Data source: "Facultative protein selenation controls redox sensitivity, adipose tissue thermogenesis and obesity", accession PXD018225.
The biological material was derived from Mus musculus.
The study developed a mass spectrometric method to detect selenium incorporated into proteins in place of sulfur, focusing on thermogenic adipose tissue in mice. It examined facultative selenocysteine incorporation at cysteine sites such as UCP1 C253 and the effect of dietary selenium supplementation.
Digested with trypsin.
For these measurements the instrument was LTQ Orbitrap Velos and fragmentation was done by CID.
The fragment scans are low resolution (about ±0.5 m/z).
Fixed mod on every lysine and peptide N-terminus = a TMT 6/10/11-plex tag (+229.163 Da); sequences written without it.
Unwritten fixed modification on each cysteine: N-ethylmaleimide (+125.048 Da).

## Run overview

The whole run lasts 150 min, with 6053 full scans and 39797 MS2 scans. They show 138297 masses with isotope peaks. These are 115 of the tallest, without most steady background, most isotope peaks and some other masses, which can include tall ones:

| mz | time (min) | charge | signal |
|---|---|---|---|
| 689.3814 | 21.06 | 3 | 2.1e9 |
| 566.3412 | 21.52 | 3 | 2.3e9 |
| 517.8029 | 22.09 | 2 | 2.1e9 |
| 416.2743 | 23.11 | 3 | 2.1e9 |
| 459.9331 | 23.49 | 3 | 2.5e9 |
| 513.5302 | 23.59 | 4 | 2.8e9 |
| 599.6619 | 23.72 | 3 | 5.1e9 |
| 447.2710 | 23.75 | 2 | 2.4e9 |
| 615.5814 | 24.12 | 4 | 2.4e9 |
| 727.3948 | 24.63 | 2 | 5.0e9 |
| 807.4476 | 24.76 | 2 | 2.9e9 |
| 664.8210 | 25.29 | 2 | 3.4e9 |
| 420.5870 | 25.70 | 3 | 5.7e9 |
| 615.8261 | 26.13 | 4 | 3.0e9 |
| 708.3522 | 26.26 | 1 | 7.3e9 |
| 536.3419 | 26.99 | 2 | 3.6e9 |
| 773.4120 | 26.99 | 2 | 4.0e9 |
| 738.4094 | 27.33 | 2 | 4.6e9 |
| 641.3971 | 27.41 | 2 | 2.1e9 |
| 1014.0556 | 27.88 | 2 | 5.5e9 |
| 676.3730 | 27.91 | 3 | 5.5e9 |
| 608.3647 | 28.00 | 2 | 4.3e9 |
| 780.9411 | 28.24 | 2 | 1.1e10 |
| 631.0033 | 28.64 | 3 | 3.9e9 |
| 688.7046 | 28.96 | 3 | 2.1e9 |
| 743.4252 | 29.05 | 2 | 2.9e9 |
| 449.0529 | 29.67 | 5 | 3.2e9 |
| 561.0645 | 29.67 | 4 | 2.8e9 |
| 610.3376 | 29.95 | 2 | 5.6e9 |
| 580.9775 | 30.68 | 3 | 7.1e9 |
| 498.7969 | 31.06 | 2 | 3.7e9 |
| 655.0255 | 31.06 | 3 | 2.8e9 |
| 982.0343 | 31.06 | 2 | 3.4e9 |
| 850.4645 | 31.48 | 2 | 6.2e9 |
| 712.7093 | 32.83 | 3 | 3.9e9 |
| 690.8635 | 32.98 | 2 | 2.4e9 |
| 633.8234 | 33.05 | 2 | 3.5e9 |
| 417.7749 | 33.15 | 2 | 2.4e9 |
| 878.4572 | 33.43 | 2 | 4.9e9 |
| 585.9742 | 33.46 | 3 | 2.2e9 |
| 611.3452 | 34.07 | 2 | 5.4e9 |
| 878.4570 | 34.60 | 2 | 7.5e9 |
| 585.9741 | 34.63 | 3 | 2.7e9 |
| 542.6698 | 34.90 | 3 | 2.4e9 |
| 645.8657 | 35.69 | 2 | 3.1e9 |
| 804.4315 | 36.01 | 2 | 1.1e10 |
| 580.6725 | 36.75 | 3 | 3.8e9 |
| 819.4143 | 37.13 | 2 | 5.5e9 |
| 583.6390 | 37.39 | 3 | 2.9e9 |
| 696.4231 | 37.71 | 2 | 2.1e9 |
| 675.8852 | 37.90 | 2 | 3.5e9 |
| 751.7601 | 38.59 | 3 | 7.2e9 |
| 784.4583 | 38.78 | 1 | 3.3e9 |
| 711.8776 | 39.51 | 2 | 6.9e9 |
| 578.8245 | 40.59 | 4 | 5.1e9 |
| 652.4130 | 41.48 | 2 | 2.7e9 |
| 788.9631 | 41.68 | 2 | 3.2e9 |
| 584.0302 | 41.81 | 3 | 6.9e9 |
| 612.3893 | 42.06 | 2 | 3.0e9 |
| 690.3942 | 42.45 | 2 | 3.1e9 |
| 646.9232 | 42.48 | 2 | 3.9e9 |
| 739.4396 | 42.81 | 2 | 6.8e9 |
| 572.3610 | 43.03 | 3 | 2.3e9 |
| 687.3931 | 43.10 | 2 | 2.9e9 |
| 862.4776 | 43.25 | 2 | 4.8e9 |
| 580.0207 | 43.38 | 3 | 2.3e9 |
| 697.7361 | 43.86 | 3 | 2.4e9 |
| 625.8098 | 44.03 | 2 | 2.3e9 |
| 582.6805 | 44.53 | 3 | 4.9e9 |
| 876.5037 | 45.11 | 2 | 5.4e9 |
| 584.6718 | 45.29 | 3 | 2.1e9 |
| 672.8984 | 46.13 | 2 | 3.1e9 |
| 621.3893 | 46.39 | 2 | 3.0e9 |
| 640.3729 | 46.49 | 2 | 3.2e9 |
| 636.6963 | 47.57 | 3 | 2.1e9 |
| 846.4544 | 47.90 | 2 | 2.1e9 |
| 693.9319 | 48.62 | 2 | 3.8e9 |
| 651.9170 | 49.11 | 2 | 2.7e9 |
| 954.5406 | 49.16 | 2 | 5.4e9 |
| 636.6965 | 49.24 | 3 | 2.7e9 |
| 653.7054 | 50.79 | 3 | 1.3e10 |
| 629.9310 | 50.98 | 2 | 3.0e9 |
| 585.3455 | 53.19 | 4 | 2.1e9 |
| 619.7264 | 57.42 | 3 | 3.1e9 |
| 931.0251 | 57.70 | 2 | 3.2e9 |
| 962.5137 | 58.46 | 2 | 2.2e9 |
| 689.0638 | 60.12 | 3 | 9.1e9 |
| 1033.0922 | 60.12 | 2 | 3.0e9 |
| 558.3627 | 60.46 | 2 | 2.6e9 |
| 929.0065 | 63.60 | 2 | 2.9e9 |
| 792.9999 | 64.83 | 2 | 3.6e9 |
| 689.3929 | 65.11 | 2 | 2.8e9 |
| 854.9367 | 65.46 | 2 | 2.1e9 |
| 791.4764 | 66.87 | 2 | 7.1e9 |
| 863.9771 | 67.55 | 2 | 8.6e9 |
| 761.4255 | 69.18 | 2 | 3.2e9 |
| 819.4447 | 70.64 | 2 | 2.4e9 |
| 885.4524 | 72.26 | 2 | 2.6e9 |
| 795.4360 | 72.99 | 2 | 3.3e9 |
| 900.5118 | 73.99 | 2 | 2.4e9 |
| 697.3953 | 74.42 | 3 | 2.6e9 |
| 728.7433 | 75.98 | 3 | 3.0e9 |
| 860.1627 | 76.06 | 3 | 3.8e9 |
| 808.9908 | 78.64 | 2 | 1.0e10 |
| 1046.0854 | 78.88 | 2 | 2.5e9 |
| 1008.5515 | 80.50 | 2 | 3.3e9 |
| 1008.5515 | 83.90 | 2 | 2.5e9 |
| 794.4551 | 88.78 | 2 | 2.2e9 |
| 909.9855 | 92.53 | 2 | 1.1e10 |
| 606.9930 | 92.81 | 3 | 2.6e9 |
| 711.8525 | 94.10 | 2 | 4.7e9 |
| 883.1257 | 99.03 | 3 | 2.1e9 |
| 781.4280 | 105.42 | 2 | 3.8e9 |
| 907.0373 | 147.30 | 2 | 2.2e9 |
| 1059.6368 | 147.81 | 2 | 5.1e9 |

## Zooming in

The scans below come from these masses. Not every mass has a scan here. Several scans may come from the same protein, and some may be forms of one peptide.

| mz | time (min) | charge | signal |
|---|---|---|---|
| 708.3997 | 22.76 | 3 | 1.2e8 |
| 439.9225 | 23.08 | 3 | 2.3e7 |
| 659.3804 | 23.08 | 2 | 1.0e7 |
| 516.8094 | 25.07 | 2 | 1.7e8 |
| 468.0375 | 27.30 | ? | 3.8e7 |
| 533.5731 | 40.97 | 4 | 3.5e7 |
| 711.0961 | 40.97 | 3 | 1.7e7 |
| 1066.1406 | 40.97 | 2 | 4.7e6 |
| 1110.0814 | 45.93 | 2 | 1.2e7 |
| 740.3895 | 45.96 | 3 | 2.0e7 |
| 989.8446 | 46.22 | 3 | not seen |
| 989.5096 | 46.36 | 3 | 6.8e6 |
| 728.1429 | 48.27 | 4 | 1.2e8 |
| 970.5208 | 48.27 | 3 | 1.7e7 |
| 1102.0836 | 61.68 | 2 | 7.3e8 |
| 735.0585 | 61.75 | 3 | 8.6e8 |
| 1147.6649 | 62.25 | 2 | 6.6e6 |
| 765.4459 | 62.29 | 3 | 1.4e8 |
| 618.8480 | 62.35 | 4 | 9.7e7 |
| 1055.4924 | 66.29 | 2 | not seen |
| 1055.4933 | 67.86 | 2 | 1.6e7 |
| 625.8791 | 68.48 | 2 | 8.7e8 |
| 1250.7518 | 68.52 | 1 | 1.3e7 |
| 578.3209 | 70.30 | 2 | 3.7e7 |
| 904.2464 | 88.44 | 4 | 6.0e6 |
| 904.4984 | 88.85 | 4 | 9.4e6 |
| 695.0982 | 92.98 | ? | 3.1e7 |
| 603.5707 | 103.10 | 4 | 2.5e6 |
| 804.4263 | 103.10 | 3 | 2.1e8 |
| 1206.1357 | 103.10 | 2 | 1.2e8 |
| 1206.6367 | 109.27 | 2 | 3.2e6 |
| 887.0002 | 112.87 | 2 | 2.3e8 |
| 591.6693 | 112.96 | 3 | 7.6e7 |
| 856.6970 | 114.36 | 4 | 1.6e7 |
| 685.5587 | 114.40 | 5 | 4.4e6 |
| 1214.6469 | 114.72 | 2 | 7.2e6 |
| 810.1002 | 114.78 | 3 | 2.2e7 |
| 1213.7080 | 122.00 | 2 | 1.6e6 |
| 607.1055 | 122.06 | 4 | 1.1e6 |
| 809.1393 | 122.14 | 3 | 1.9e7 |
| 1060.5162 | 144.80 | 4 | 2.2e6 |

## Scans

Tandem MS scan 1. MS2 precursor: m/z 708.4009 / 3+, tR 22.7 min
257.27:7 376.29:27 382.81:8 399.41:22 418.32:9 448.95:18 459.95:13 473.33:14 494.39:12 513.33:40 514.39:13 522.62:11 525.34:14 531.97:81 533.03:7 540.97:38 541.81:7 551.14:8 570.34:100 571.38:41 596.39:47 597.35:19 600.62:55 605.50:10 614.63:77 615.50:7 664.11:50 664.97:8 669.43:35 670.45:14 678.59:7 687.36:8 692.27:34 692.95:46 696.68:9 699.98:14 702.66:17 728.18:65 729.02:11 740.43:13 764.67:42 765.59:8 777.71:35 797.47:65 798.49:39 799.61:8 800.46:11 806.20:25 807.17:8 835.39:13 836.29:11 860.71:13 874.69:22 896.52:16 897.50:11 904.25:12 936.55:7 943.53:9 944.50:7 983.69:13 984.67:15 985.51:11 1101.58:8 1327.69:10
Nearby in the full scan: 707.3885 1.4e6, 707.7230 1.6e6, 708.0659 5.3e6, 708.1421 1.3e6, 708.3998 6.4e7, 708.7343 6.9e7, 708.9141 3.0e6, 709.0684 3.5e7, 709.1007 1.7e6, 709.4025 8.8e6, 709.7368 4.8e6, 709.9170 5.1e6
Assigned peaks:
y3	570.34
b10-H2O++	531.97
b11++	614.63
y6	797.47
b14++	728.18
b12++	664.11
b4	596.39
y14++	764.67
y3 isotope	571.38
y2	513.33
y6 isotope	798.49
b10++	540.97
b15++	777.71
y4	669.43
b13++	692.27
y1	376.29
b16++	806.20
y6++	399.41
b17++	874.69
b4 isotope	597.35
y7++	448.95
precursor-H2O+++	702.66
y7	896.52
y4 isotope	670.45
b3	525.34
y2 isotope	514.39
y5	740.43
b7 or y16++	835.39
y17++	904.25
y7 isotope	897.50
b11-H2O++	605.50
b7++	418.32
y9++	551.14
b6++	382.81
y2++	257.27
b8	936.55
Call: SHAAPAATSGFVGAVGHK (prob. 99%)
Protein: Peroxisomal multifunctional enzyme type 2 (Hsd17b4, P51660)

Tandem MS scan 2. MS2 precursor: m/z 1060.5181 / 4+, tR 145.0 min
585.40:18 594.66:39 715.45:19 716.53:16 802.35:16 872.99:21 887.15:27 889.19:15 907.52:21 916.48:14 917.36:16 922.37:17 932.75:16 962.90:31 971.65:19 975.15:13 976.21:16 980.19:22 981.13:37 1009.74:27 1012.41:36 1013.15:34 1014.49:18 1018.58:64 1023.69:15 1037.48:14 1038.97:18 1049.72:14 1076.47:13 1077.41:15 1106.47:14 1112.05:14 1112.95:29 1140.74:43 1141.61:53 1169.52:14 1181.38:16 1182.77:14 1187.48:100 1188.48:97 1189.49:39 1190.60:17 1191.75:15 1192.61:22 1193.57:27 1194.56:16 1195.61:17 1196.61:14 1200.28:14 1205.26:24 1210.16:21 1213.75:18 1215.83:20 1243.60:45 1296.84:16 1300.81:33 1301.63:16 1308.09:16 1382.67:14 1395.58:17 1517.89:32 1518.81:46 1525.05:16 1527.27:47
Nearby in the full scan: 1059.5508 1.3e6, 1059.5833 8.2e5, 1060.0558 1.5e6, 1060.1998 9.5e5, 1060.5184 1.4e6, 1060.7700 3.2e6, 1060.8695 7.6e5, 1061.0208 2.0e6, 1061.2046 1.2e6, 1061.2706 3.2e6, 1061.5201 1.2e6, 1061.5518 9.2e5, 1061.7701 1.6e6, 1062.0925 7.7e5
Assigned peaks:
y10	1187.48
y20++	1140.74
y11	1300.81
b27-H2O++	1517.89
b10	1192.61
b5	715.45
y5	585.40
b21-H2O++	1195.61
y11 isotope	1301.63
b6	802.35
b9	1077.41
y10-H2O	1169.52
y16++	916.48
y19++	1112.05
Call: TLSAISSSTDPTSYDGFGPFM(ox)PGFETIPYNDLPALER (prob. 90%)
Protein: Ornithine aminotransferase, mitochondrial (Oat, P29758)

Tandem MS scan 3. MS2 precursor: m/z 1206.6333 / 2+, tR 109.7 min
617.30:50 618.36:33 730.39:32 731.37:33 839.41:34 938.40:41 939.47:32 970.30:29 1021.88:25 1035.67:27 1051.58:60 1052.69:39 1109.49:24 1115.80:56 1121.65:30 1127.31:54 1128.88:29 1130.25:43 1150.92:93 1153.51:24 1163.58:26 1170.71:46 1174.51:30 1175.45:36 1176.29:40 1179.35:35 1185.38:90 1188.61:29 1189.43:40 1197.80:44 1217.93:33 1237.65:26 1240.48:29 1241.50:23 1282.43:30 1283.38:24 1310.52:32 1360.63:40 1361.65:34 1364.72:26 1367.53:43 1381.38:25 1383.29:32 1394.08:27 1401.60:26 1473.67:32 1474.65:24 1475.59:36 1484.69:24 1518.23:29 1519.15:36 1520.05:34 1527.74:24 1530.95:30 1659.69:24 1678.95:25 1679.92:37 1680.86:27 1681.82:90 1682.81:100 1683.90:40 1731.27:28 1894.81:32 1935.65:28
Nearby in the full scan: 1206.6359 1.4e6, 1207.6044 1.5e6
Assigned peaks:
precursor-H2O++	1197.80
y9	1360.63
y9 isotope	1361.65
y10	1473.67
y7	1174.51
b7-NH3	1035.67
b10	1401.60
b12	1659.69
y10 isotope	1474.65
b8	1109.49
Call: AFYN(deam)NVLGEYEEYITK (prob. 15%) or AFYNN(deam)VLGEYEEYITK (prob. 10%)
Too few site-determining ions to place the modification firmly.
Protein: Ornithine aminotransferase, mitochondrial (Oat, P29758), if the peptide is right

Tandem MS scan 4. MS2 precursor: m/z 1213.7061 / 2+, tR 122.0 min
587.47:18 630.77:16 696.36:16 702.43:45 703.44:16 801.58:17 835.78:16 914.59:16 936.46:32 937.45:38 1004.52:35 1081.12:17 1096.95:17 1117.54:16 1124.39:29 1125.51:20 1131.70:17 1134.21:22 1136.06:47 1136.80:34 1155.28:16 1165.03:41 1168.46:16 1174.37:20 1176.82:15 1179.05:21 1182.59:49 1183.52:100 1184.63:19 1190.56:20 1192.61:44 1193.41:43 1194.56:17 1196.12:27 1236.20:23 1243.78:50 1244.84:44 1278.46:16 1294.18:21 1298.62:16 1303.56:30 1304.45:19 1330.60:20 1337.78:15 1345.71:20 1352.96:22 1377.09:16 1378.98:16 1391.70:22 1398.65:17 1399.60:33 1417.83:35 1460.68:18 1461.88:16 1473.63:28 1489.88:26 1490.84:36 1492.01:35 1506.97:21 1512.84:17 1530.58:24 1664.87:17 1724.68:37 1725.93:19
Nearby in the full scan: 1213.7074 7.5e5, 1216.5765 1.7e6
Assigned peaks:
b7	1243.78
y10	1182.59
b2	702.43
b7 isotope	1244.84
y8	936.46
b9	1489.88
b1	587.47
y12	1398.65
b3	801.58
b4	914.59
b2 isotope	703.44
Call: KDVLLTDFVPSMAVYIR at M+1 (prob. 99%)
Protein: Dehydrogenase/reductase SDR family member 7B (Dhrs7b, Q99J47)

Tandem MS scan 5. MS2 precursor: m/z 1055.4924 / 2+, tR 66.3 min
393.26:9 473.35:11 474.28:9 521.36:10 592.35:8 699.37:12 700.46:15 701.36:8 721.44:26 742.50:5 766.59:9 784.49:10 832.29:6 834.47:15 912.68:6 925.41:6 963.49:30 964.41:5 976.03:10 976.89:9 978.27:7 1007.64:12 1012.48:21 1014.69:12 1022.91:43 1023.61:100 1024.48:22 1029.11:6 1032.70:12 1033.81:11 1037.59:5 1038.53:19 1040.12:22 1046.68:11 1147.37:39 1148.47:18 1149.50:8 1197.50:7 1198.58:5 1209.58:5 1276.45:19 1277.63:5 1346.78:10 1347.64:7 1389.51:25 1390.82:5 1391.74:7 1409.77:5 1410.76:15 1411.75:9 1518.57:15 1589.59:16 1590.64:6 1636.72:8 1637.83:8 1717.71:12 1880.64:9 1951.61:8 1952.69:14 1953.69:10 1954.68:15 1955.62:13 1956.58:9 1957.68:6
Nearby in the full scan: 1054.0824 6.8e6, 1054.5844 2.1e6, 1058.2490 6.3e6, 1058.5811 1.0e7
Assigned peaks:
y5	1147.37
b6	963.49
b4	721.44
y7	1389.51
y6	1276.45
y5 isotope	1148.47
y9	1589.59
b5	834.47
y8	1518.57
y10	1717.71
precursor-H2O++	1046.68
b2	521.36
b1	393.26
b3	592.35
y9 isotope	1590.64
y3	832.29
y6 isotope	1277.63
b6 isotope	964.41
Call: YQAELESCCCK (prob. 99%)
Protein: Mitochondrial potassium channel ATP-binding subunit (Abcb8, Q9CXJ4)

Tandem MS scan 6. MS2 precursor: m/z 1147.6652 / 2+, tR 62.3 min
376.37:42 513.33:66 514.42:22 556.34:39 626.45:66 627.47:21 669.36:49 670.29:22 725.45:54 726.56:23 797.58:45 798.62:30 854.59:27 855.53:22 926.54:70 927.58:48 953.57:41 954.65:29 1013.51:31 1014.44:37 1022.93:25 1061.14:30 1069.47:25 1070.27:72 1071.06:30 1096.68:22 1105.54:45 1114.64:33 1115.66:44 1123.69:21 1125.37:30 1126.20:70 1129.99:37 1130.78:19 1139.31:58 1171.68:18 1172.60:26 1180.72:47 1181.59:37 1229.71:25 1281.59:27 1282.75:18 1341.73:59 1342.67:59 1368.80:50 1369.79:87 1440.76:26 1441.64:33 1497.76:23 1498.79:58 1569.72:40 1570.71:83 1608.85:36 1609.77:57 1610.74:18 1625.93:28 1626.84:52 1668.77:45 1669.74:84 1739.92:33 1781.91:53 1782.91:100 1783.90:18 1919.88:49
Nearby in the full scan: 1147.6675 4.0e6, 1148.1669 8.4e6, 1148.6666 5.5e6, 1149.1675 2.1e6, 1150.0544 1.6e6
Assigned peaks:
b6	926.54
y2	513.33
y3	626.45
b11	1341.73
b11 isotope	1342.67
y4	725.45
b15	1781.91
y11	1368.80
b4	669.36
b6 isotope	927.58
y9	1180.72
b14	1668.77
b5	797.58
y1	376.37
y6	953.57
b13	1569.72
b3	556.34
y9 isotope	1181.59
b8	1114.64
b7	1013.51
y6 isotope	954.65
y13	1625.93
y10	1281.59
y5	854.59
b12	1440.76
y12	1497.76
y4 isotope	726.56
b4 isotope	670.29
b8-H2O	1096.68
y2 isotope	514.42
y8	1123.69
y3 isotope	627.47
y10 isotope	1282.75
b9	1171.68
Call: PQTIQESTGGIVEVLHK (prob. 99%)
Protein: Peroxisomal multifunctional enzyme type 2 (Hsd17b4, P51660)

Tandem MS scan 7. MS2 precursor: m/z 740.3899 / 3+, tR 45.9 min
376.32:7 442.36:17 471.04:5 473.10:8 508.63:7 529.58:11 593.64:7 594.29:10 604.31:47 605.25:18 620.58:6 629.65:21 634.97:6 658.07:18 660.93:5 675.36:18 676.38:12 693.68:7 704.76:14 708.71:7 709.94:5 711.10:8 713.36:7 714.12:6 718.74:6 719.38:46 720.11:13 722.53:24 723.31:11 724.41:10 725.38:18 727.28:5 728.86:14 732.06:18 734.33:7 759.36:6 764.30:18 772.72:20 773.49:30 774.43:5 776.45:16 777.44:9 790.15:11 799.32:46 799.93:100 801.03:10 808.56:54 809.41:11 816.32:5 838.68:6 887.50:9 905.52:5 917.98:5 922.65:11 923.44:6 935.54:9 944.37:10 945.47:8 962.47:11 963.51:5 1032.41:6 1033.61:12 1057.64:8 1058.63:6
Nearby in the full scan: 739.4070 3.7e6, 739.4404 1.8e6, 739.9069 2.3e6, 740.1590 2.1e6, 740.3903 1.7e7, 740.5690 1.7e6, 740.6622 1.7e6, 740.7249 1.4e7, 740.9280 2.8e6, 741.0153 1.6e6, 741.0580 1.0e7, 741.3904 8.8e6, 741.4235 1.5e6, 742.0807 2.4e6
Assigned peaks:
b14++	808.56
y2	604.31
b14-H2O++	799.32
b12++	722.53
b10++	629.65
y3	675.36
y2 isotope	605.25
b11++	658.07
b2	442.36
y4	776.45
y7	1033.61
y6	962.47
b15++	922.65
b8++	529.58
b9++	594.29
y5-H2O	887.50
y4 isotope	777.44
b8	1057.64
y1	376.32
b12-H2O++	713.36
b8 isotope	1058.63
y4-NH3	759.36
y6 isotope	963.51
y5	905.52
Call: VLPM(ox)NTGVEAGETACK (prob. 99%)
Protein: Ornithine aminotransferase, mitochondrial (Oat, P29758)

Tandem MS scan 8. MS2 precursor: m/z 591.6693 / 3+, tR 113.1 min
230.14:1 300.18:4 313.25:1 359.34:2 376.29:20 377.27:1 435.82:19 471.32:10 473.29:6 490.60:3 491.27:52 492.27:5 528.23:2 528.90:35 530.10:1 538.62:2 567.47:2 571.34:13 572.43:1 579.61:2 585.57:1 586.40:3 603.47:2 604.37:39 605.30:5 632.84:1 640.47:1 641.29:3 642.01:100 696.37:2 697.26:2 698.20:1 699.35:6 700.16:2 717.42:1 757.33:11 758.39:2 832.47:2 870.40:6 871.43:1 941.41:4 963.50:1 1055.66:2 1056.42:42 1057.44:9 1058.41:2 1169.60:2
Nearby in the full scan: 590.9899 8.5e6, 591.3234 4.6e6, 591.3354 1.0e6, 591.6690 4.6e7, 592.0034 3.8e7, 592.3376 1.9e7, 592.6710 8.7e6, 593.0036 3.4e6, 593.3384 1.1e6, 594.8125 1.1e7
Assigned peaks:
b9++	642.01
y2	491.27
b7	1056.42
y3	604.37
b7++	528.90
y1	376.29
b5++	435.82
b4	757.33
b6++	471.32
b7 isotope	1057.44
y2-H2O	473.29
b5	870.40
y2 isotope	492.27
y3 isotope	605.30
b6	941.41
y3-H2O	586.40
y5	832.47
b4 isotope	758.39
b8	1169.60
y1 isotope	377.27
b5 isotope	871.43
Call: CEAVIADILDK (prob. 99%)
Protein: Peroxisomal multifunctional enzyme type 2 (Hsd17b4, P51660)

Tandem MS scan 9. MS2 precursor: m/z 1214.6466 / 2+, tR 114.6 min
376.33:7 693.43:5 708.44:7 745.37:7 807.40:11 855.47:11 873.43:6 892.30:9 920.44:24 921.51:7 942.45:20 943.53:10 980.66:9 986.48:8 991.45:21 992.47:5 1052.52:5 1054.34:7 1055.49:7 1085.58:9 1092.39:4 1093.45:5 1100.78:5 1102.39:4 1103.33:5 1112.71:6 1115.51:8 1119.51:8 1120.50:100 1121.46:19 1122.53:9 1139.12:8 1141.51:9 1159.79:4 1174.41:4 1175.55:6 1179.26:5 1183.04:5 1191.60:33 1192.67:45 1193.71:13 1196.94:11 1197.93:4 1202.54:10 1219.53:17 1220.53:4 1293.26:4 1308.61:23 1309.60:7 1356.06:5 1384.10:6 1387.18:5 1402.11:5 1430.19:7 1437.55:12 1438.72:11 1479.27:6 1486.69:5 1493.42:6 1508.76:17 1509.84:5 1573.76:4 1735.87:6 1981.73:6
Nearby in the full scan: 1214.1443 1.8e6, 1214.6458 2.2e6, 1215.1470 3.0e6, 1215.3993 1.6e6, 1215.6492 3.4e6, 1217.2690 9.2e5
Assigned peaks:
b9	1120.50
y9-NH3	1192.67
a10 or y9-H2O	1191.60
b7	920.44
y10	1308.61
b8	991.45
y6	942.45
b9 isotope	1121.46
b10	1219.53
y12	1508.76
y9-NH3 isotope	1193.71
y11	1437.55
y11 isotope	1438.72
b6	807.40
y5	855.47
y6 isotope	943.53
b10-NH3	1202.54
a7	892.30
b7 isotope	921.51
y7	1055.49
y10 isotope	1309.60
y1	376.33
y4	708.44
y15	1735.87
y8	1112.71
b4	693.43
y12 isotope	1509.84
b8 isotope	992.47
b13	1486.69
b9-H2O	1102.39
b10 isotope	1220.53
a9	1092.39
b14	1573.76
Call: SMMNGGLAEVPGLSFNFAK (prob. 99%)
Protein: Peroxisomal multifunctional enzyme type 2 (Hsd17b4, P51660)

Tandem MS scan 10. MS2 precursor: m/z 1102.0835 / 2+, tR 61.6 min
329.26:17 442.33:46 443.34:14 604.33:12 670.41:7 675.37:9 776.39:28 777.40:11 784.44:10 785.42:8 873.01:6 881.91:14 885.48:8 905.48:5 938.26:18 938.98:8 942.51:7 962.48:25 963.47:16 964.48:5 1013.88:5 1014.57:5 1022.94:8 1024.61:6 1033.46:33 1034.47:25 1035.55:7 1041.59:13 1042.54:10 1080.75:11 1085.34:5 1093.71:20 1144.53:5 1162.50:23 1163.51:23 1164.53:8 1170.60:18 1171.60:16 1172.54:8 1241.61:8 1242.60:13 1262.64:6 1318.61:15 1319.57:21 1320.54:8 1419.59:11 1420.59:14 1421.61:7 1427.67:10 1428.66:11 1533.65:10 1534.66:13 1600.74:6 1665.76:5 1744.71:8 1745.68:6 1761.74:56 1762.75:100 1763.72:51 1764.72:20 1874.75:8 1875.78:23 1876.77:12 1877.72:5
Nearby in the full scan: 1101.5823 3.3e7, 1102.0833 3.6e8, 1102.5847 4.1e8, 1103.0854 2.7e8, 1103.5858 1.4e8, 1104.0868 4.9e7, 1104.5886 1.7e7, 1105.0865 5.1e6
Relative to scan 7, the neutral mass is about 16.00 Da lighter. Shared peaks include scan 7's b2, y2, y3, y4, y5, y6 and y7. Shifted by that mass: scan 7's b8 to 1041.59.
Assigned peaks:
y14	1761.74
b2	442.33
y7	1033.46
y4	776.39
y6	962.48
y7 isotope	1034.47
y8	1162.50
b9	1170.60
y15++	938.26
b1	329.26
y6 isotope	963.47
b9 isotope	1171.60
y10	1318.61
b2 isotope	443.34
y14++	881.91
b8	1041.59
y2	604.33
y11	1419.59
y4 isotope	777.40
b12 isotope	1428.66
b8 isotope	1042.54
b5	784.44
b12	1427.67
y12	1533.65
y3	675.37
y15	1874.75
b10	1241.61
y14-NH3	1744.71
b6	885.48
b7	942.51
b4	670.41
y14-NH3 isotope	1745.68
b8-NH3	1024.61
y5	905.48
y8-H2O	1144.53
Call: VLPMNTGVEAGETACK (prob. 99%)
Protein: Ornithine aminotransferase, mitochondrial (Oat, P29758)

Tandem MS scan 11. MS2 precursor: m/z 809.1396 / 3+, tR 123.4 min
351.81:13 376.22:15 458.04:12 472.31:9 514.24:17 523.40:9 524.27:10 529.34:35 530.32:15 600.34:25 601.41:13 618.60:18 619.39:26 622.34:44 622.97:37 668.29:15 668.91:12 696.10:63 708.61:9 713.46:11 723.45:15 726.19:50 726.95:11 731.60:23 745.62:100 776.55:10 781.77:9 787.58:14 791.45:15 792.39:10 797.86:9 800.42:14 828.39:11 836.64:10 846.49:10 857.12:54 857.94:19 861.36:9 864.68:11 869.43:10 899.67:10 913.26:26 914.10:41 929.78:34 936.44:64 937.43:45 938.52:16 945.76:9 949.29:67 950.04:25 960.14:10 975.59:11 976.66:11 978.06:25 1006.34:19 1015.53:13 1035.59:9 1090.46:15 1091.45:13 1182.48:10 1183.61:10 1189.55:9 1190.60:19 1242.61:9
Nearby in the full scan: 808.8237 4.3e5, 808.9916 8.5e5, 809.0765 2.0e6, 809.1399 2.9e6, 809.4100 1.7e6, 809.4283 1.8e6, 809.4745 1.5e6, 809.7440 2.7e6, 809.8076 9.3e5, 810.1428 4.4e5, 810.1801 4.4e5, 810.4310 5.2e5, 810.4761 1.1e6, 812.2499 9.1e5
Assigned peaks:
b9++	745.62
y8	936.44
b8++	696.10
y8 isotope	937.43
b7++	622.34
b13-H2O++	929.78
b2++	351.81
b4++	458.04
y10	1182.48
y9	1035.59
Call: KDVLLTDFVPSMAVYIR (prob. 99%)
Protein: Dehydrogenase/reductase SDR family member 7B (Dhrs7b, Q99J47)

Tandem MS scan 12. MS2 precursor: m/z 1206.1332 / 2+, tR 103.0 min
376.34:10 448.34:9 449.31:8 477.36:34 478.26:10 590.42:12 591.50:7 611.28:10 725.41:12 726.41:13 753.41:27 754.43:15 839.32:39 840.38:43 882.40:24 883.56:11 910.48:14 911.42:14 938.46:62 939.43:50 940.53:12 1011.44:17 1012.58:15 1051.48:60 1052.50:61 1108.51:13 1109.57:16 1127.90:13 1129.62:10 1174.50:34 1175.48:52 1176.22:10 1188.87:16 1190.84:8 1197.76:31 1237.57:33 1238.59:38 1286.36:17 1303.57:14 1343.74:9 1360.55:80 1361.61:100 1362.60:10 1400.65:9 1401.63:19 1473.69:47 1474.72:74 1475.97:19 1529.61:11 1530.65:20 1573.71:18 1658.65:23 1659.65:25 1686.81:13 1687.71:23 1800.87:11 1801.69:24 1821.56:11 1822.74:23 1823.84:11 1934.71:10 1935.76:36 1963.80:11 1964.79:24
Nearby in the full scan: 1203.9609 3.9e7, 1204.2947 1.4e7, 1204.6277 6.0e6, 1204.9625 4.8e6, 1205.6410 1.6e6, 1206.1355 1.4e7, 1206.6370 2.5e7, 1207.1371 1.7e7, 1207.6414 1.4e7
Assigned peaks:
y9	1360.55
b6	938.46
b7	1051.48
y10	1473.69
b5	839.32
y2	477.36
y7	1174.50
b9	1237.57
y4	753.41
b12 isotope	1659.65
y5	882.40
b12	1658.65
y6	1011.44
y4 isotope	754.43
a6	910.48
y8	1303.57
b8	1108.51
y12	1686.81
y3	590.42
b4	725.41
y5 isotope	883.56
y13	1800.87
b11	1529.61
y14	1963.80
b3	611.28
y2 isotope	478.26
b14	1934.71
y1	376.34
b10	1400.65
b2	448.34
Call: AFYNNVLGEYEEYITK (prob. 99%)
Protein: Ornithine aminotransferase, mitochondrial (Oat, P29758)

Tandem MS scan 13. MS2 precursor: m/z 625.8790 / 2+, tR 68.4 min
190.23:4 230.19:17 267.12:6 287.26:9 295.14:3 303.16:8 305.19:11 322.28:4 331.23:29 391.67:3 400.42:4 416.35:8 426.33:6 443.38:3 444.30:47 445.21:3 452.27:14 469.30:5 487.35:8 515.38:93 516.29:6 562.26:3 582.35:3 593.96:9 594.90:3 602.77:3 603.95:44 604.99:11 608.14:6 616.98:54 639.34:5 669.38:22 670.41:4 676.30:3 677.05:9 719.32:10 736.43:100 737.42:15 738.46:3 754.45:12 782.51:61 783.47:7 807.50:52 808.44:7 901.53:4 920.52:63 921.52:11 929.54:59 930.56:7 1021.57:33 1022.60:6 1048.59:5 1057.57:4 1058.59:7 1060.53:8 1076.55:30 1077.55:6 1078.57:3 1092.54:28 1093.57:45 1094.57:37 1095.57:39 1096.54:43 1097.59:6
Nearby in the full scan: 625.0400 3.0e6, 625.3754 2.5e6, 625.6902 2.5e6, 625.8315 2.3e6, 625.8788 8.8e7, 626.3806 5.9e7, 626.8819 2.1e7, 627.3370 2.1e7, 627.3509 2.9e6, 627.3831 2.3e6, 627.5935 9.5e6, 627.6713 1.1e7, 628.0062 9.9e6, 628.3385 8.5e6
Assigned peaks:
y6	736.43
b3	515.38
y8	920.52
b6	782.51
b7	929.54
precursor-H2O++	616.98
y7	807.50
b2	444.30
b8	1076.55
b1	331.23
b5	669.38
y6 isotope	737.42
y3-NH3	452.27
y2-NH3	305.19
y8 isotope	921.52
y6-NH3	719.32
a3	487.35
a2	416.35
a1	303.16
b6 isotope	783.47
y7 isotope	808.44
b8-H2O	1058.59
b7 isotope	930.56
b8 isotope	1077.55
b3 isotope	516.29
b2-H2O	426.33
y3	469.30
y5	639.34
a7	901.53
b5 isotope	670.41
y2	322.28
b2 isotope	445.21
y4	582.35
Call: TLAPGLFFR (prob. 99%)
Protein: Dehydrogenase/reductase SDR family member 7B (Dhrs7b, Q99J47)

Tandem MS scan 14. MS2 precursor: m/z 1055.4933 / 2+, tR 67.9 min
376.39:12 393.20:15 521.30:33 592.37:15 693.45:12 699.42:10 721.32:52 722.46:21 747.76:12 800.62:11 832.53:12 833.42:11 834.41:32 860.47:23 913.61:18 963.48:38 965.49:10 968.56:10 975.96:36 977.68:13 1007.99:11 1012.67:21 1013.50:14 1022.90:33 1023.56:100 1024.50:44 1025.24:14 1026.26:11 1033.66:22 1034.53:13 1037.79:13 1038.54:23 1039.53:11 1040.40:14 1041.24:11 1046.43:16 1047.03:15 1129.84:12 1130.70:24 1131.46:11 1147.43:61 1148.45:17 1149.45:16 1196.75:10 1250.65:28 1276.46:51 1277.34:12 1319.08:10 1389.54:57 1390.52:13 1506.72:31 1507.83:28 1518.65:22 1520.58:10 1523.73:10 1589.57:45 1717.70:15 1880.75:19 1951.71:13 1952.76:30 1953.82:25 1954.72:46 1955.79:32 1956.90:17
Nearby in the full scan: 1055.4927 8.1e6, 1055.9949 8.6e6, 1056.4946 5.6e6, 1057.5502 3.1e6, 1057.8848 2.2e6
The same precursor as scan 5, but 2 min later. The peaks in common include scan 5's b6, y3, y5, y6, y7, y8, y9 and y10.
Assigned peaks:
y5	1147.43
y7	1389.54
b4	721.32
y6	1276.46
y9	1589.57
b6	963.48
b2	521.30
b5	834.41
b9	1506.72
b9 isotope	1507.83
y8	1518.65
b4 isotope	722.46
y5 isotope	1148.45
precursor-H2O++	1046.43
b1	393.20
b3	592.37
y10	1717.70
y7 isotope	1390.52
y1	376.39
y3	832.53
y6 isotope	1277.34
Call: YQAELESCCCK (prob. 99%)
Protein: Mitochondrial potassium channel ATP-binding subunit (Abcb8, Q9CXJ4)

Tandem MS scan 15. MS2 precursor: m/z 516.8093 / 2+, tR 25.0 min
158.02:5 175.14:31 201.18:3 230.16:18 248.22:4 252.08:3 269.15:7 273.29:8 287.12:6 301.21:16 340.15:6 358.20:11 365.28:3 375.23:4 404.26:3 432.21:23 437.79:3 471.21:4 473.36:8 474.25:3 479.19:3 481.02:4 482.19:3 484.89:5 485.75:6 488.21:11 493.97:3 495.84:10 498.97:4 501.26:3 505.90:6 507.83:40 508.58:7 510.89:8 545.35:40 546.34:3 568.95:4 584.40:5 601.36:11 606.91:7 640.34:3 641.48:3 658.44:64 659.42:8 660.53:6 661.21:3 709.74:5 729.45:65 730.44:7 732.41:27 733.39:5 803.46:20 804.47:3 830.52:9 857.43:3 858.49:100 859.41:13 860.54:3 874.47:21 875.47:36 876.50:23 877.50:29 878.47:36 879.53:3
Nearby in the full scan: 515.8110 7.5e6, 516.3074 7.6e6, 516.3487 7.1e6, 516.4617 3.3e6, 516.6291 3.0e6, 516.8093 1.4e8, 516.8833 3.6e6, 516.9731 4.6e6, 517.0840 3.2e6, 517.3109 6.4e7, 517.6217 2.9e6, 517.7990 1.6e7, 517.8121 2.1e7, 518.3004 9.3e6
Assigned peaks:
b6	858.49
b5	729.45
b4	658.44
b3	545.35
precursor-H2O++	507.83
y1	175.14
y6	732.41
b2	432.21
b1	301.21
b6 isotope	859.41
y5	601.36
y4	488.21
y3-NH3	358.20
a6	830.52
b4 isotope	659.42
a1	273.29
b5 isotope	730.44
y2-NH3	287.12
y5-NH3	584.40
y6 isotope	733.39
y3	375.23
b3 isotope	546.34
b4-H2O	640.34
a2	404.26
Call: AMILAER (prob. 99%)
Protein: Small ribosomal subunit protein mS34 (Mrps34, Q9JIK9)

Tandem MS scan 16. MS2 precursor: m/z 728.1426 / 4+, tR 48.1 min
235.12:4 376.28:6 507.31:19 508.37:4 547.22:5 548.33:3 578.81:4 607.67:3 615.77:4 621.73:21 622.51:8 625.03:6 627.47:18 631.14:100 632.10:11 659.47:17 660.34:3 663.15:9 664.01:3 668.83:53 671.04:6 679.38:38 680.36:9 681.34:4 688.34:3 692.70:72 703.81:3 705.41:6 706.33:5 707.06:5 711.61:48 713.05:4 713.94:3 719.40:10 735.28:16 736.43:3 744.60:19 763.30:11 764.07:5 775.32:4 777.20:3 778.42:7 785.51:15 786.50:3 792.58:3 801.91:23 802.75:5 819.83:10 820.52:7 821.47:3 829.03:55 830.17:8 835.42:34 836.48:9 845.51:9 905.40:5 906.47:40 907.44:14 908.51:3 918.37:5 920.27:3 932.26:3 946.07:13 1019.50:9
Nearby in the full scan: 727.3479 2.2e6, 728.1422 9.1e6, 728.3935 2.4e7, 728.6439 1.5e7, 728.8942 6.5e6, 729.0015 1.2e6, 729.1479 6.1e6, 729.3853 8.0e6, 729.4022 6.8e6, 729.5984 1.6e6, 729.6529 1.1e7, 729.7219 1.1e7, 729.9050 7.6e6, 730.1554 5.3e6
Assigned peaks:
b15+++	631.14
b17+++	692.70
b13++	829.03
b16+++	668.83
b18+++	711.61
y7	906.47
y4	679.38
y6	835.42
b21+++	801.91
b19+++	744.60
y2	507.31
y10++ or y16-H2O+++	627.47
y7 isotope	907.44
b15++	946.07
b13-H2O++	819.83
b22+++	845.51
y6 isotope	836.48
y8	1019.50
y4 isotope	680.36
y5	778.42
y11++	671.04
y1	376.28
y2 isotope	508.37
y9++	578.81
Call: RPPMLTSSNQDLSPHIAGVGDMK (prob. 99%)
Protein: Mitochondrial nicotinamide adenine dinucleotide transporter SLC25A51 (Slc25a51, Q5HZI9)

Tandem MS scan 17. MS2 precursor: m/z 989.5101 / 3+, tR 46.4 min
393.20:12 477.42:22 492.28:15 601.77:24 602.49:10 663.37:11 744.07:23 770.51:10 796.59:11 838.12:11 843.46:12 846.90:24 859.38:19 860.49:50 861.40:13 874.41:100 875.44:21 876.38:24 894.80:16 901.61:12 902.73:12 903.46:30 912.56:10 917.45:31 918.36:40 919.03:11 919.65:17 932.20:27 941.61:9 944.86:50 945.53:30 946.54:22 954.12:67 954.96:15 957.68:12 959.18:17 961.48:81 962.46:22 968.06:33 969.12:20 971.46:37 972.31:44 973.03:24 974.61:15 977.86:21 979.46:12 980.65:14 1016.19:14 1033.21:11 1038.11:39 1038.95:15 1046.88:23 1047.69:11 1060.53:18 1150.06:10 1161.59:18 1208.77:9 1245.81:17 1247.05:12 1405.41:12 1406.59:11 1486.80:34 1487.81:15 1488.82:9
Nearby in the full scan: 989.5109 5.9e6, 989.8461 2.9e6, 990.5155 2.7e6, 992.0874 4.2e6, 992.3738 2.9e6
Assigned peaks:
y6	874.41
b13++	954.12
b14-H2O++	1038.11
b12++	903.46
b7++	601.77
b11++	846.90
y11-H2O++	744.07
b14++	1046.88
y2	477.42
y6 isotope	875.44
y8	1161.59
y7	1060.53
b18++	1245.81
b10++	796.59
b11-H2O++	838.12
y4	663.37
Call: EGEQKGDEMETLTWPNADTK (prob. 90%)
Protein: Sodium-dependent phosphate transporter 1 (Slc20a1, Q61609)

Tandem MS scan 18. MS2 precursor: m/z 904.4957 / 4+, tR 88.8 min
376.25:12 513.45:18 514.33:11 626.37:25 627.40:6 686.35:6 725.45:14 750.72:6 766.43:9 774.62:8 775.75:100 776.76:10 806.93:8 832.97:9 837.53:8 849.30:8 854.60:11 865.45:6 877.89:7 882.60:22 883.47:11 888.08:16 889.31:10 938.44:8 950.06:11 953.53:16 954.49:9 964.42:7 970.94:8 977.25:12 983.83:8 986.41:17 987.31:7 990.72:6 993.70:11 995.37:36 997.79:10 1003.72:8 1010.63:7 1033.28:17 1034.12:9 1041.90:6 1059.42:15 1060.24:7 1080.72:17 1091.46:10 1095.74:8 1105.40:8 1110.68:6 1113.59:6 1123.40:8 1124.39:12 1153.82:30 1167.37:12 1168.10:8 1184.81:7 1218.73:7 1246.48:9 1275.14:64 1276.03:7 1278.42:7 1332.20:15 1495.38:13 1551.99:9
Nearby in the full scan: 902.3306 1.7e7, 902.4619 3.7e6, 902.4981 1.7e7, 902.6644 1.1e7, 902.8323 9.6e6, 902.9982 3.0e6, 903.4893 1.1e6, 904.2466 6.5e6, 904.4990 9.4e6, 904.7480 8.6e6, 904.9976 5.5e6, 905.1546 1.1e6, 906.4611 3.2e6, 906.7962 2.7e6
Compared with scan 6, this peptide measures about 1320.64 Da heavier. The peaks in common include scan 6's y1, y2, y3, y4, y5 and y6.
Assigned peaks:
b9++	775.75
b19++	1275.14
b13++	995.37
y3	626.37
y2	513.45
b25+++	1080.72
b11++	888.08
y6	953.53
b14++	1059.42
y4	725.45
b23++	1495.38
y1	376.25
b16++	1167.37
y23+++	977.25
b15++	1124.39
y5	854.60
y6 isotope	954.49
b24++	1551.99
b7	1105.40
b12++	938.44
b3	686.35
y3 isotope	627.40
Call: ICDFSNASKPQTIQ(deam)ESTGGIVEVLHK (prob. 55%) or ICDFSNASKPQTIQESTGGIVEVLHK at M+1 (prob. 20%) or ICDFSN(deam)ASKPQTIQESTGGIVEVLHK (prob. 5%) or ICDFSNASKPQ(deam)TIQESTGGIVEVLHK (prob. 5%)
Protein: Peroxisomal multifunctional enzyme type 2 (Hsd17b4, P51660)

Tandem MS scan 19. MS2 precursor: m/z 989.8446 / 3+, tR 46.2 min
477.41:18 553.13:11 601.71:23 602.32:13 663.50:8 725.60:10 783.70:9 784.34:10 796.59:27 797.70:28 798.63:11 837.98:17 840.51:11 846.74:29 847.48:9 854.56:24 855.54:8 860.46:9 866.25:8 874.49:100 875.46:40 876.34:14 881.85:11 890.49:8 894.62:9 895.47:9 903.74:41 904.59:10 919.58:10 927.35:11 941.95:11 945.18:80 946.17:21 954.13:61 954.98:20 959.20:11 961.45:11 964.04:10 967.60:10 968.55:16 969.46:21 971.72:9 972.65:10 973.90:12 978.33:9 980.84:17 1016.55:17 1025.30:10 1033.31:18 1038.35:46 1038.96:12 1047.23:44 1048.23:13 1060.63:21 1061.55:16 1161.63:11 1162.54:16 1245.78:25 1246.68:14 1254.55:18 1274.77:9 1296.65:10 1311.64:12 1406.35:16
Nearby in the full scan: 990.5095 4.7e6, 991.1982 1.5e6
Assigned peaks:
y6	874.49
b13-H2O++	945.18
b13++	954.13
b14-H2O++	1038.35
b14++	1047.23
b12++	903.74
y6 isotope	875.46
b10++	796.59
b18++	1245.78
y7	1060.63
y2	477.41
y7 isotope	1061.55
y8	1161.63
y9	1274.77
y4	663.50
Call: EGEQKGDEMETLTWPNADTK at M+1 (prob. 90%)
Protein: Sodium-dependent phosphate transporter 1 (Slc20a1, Q61609)

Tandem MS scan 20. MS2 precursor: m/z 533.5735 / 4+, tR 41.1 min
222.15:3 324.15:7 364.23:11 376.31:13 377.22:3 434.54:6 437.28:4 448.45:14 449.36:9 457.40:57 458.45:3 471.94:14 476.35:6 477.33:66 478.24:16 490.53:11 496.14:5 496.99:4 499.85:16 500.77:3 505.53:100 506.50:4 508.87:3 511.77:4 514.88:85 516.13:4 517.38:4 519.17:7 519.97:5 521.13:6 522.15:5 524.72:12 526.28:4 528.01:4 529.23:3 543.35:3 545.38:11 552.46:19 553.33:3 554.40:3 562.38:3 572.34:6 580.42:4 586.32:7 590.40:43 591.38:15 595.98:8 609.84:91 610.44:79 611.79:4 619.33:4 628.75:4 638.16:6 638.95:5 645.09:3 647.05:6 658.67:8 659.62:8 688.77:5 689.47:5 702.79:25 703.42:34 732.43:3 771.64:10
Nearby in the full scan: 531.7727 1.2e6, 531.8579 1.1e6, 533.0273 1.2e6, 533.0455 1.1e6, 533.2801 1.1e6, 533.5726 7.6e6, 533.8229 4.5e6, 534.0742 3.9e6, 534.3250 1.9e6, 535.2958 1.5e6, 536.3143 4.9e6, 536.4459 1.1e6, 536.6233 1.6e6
Assigned peaks:
b7++	609.84
b9+++	514.88
y2	477.33
y5++	457.40
y3	590.40
b8++	702.79
b10+++	552.46
y2 isotope	478.24
y3 isotope	591.38
b5++	471.94
y1	376.31
b6++	545.38
y4++	364.23
b9++	771.64
y1 isotope	377.22
Call: KANAVFEWHITK (prob. 99%)
Protein: Peroxisomal multifunctional enzyme type 2 (Hsd17b4, P51660)

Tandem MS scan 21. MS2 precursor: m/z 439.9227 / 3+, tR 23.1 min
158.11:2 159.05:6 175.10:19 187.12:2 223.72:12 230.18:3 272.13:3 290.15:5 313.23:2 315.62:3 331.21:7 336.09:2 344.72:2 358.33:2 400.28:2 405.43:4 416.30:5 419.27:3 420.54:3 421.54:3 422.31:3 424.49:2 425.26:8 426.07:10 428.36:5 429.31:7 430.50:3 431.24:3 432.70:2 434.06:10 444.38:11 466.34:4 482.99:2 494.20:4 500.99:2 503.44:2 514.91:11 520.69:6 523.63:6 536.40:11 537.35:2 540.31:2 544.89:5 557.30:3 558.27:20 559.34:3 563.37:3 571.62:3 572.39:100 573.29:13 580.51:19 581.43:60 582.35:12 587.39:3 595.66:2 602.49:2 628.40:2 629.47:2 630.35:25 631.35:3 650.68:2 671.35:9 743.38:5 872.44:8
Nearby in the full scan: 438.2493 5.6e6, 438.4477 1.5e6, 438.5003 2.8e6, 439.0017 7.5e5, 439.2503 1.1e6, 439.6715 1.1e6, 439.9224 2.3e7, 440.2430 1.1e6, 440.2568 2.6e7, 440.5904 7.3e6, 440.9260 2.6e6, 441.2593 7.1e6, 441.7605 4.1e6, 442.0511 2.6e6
Assigned peaks:
b7++	572.39
b3	630.35
y4-NH3	558.27
y1	175.10
y3++	223.72
b6++	514.91
b2	444.38
precursor-H2O+++	434.06
y5-NH3	671.35
b5	872.44
b1	331.21
Imm-W	159.05
a2	416.30
b4	743.38
y2	290.15
y7++	494.20
y4-NH3 isotope	559.34
b3 isotope	631.35
y2-H2O	272.13
y4-H2O	557.30
y5++	344.72
Call: TIWIERDR (prob. 99%)
Protein: Mitochondrial nicotinamide adenine dinucleotide transporter SLC25A51 (Slc25a51, Q5HZI9)

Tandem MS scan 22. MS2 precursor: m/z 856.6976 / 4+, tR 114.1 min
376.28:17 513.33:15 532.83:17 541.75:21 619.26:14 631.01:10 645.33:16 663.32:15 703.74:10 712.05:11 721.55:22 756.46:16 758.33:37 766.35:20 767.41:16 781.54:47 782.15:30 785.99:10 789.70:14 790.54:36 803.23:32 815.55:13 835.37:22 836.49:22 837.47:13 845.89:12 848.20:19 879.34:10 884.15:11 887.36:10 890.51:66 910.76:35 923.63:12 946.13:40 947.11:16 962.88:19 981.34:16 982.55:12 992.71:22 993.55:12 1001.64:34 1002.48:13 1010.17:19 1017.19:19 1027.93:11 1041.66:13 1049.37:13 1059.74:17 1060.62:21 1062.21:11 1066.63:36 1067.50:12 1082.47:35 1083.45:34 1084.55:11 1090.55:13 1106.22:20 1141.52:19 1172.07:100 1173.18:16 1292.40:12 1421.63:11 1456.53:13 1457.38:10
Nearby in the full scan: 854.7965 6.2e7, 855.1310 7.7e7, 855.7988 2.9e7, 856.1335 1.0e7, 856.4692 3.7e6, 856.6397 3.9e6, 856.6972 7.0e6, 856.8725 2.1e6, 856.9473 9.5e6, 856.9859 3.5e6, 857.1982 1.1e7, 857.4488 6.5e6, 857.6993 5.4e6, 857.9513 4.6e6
Assigned peaks:
y18++	1172.07
y18+++	781.54
y14++	946.13
y16++	1066.63
y13++	910.76
b7	1082.47
b12++	803.23
b5-H2O	835.37
y10++	721.55
b4	766.35
b18++	1141.52
y15++	1010.17
y1	376.28
b6	981.34
y2	513.33
b3	619.26
b16++	1041.66
b23++	1456.53
b14++	923.63
Call: QNFFSQTPILQALQHVQASCDEAHK (prob. 99%)
Protein: Integrator complex subunit 3 (Ints3, Q7TPD0)

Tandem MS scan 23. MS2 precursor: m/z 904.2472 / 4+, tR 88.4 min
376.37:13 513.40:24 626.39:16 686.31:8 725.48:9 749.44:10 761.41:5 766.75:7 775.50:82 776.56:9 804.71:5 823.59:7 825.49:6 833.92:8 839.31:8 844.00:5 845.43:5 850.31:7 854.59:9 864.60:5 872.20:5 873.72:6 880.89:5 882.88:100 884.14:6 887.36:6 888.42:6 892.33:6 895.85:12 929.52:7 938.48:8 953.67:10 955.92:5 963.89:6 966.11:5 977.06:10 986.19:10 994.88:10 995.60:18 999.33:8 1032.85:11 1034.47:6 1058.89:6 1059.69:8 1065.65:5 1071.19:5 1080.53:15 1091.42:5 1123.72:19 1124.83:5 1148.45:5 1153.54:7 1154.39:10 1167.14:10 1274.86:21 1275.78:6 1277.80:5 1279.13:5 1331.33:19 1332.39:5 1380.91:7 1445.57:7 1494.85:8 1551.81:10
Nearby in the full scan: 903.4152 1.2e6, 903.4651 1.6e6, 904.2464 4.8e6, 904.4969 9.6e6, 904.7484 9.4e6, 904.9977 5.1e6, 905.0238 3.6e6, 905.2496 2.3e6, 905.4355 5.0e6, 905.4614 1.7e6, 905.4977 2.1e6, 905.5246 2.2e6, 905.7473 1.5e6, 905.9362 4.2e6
Compared with scan 6, the neutral mass is about 1319.64 Da heavier. The peaks in common include scan 6's y1, y2, y3, y4, y5, y6 and y8.
Assigned peaks:
b9++	775.50
y2	513.40
b19++	1274.86
b20++	1331.33
y8	1123.72
y3	626.39
b25+++	1080.53
y1	376.37
b13++	994.88
y6	953.67
y12++	749.44
b16++	1167.14
b13-H2O++	986.19
y23+++	977.06
b24++	1551.81
y4	725.48
y5	854.59
b3	686.31
b23++	1494.85
b12++	938.48
b21++	1380.91
b6	1034.47
y8 isotope	1124.83
Call: ICDFSNASKPQTIQESTGGIVEVLHK (prob. 99%)
Protein: Peroxisomal multifunctional enzyme type 2 (Hsd17b4, P51660)

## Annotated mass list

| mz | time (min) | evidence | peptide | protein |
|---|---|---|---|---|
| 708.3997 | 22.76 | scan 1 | SHAAPAATSGFVGAVGHK | Hsd17b4 |
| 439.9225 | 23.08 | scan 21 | TIWIERDR | Slc25a51 |
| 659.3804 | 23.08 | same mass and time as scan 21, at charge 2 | TIWIERDR | Slc25a51 |
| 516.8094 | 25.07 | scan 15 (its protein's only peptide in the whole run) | AMILAER | Mrps34 (rests on one peptide) |
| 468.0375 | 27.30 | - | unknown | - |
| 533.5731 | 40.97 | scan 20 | KANAVFEWHITK | Hsd17b4 |
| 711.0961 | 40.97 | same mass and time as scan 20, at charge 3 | KANAVFEWHITK | Hsd17b4 |
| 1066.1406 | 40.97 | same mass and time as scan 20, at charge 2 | KANAVFEWHITK | Hsd17b4 |
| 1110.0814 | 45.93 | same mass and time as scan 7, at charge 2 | VLPM(ox)NTGVEAGETACK | Oat |
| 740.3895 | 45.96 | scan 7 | VLPM(ox)NTGVEAGETACK | Oat |
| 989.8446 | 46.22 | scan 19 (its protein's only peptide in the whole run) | EGEQKGDEMETLTWPNADTK at M+1 | Slc20a1 (rests on one peptide) |
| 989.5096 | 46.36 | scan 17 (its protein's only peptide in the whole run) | EGEQKGDEMETLTWPNADTK | Slc20a1 (rests on one peptide) |
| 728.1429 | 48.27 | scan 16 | RPPMLTSSNQDLSPHIAGVGDMK | Slc25a51 |
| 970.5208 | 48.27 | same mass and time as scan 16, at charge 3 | RPPMLTSSNQDLSPHIAGVGDMK | Slc25a51 |
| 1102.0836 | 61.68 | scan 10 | VLPMNTGVEAGETACK | Oat |
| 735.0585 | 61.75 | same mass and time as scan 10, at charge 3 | VLPMNTGVEAGETACK | Oat |
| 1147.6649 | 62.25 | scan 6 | PQTIQESTGGIVEVLHK | Hsd17b4 |
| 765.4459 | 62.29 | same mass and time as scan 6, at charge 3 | PQTIQESTGGIVEVLHK | Hsd17b4 |
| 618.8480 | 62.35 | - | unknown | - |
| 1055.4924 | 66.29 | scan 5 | YQAELESCCCK | Abcb8 |
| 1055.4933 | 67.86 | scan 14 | YQAELESCCCK | Abcb8 |
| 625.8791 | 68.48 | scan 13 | TLAPGLFFR | Dhrs7b |
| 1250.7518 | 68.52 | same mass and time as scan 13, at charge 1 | TLAPGLFFR | Dhrs7b |
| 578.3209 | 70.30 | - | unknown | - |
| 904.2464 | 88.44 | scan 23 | ICDFSNASKPQTIQESTGGIVEVLHK | Hsd17b4 |
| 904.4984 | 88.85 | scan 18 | ICDFSNASKPQTIQ(deam)ESTGGIVEVLHK (modification uncertain) | Hsd17b4 |
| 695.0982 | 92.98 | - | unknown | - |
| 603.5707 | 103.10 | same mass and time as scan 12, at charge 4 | AFYNNVLGEYEEYITK | Oat |
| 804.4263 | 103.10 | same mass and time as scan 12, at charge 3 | AFYNNVLGEYEEYITK | Oat |
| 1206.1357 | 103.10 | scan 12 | AFYNNVLGEYEEYITK | Oat |
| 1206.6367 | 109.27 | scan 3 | AFYN(deam)NVLGEYEEYITK (only a guess) | Oat, if the peptide is right |
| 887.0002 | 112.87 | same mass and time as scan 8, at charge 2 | CEAVIADILDK | Hsd17b4 |
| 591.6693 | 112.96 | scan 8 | CEAVIADILDK | Hsd17b4 |
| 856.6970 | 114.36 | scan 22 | QNFFSQTPILQALQHVQASCDEAHK | Ints3 |
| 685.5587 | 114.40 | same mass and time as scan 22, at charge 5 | QNFFSQTPILQALQHVQASCDEAHK | Ints3 |
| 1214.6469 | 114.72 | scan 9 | SMMNGGLAEVPGLSFNFAK | Hsd17b4 |
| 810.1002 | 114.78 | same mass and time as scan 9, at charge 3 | SMMNGGLAEVPGLSFNFAK | Hsd17b4 |
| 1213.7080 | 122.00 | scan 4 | KDVLLTDFVPSMAVYIR at M+1 | Dhrs7b |
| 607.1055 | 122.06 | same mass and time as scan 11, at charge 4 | KDVLLTDFVPSMAVYIR | Dhrs7b |
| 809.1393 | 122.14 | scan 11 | KDVLLTDFVPSMAVYIR | Dhrs7b |
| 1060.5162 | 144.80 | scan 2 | TLSAISSSTDPTSYDGFGPFM(ox)PGFETIPYNDLPALER | Oat |

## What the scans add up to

- Scans 1, 6, 8, 9, 18, 20 and 23: 6 peptides of Peroxisomal multifunctional enzyme type 2 (Hsd17b4, P51660). These scans cover residues 276-301, 313-330, 384-402, 424-434 and 644-655 of its 735 residues.
- Scans 2, 7, 10 and 12: 3 peptides of Ornithine aminotransferase, mitochondrial (Oat, P29758). These scans cover residues 114-129, 136-151 and 181-217 of its 439 residues. Scan 3 may belong here too.
- Scans 4, 11 and 13: 2 peptides of Dehydrogenase/reductase SDR family member 7B (Dhrs7b, Q99J47). These scans cover residues 283-308 of its 323 residues.
- Scans 16 and 21: 2 peptides of Mitochondrial nicotinamide adenine dinucleotide transporter SLC25A51 (Slc25a51, Q5HZI9). These scans cover residues 10-32 and 257-264 of its 298 residues.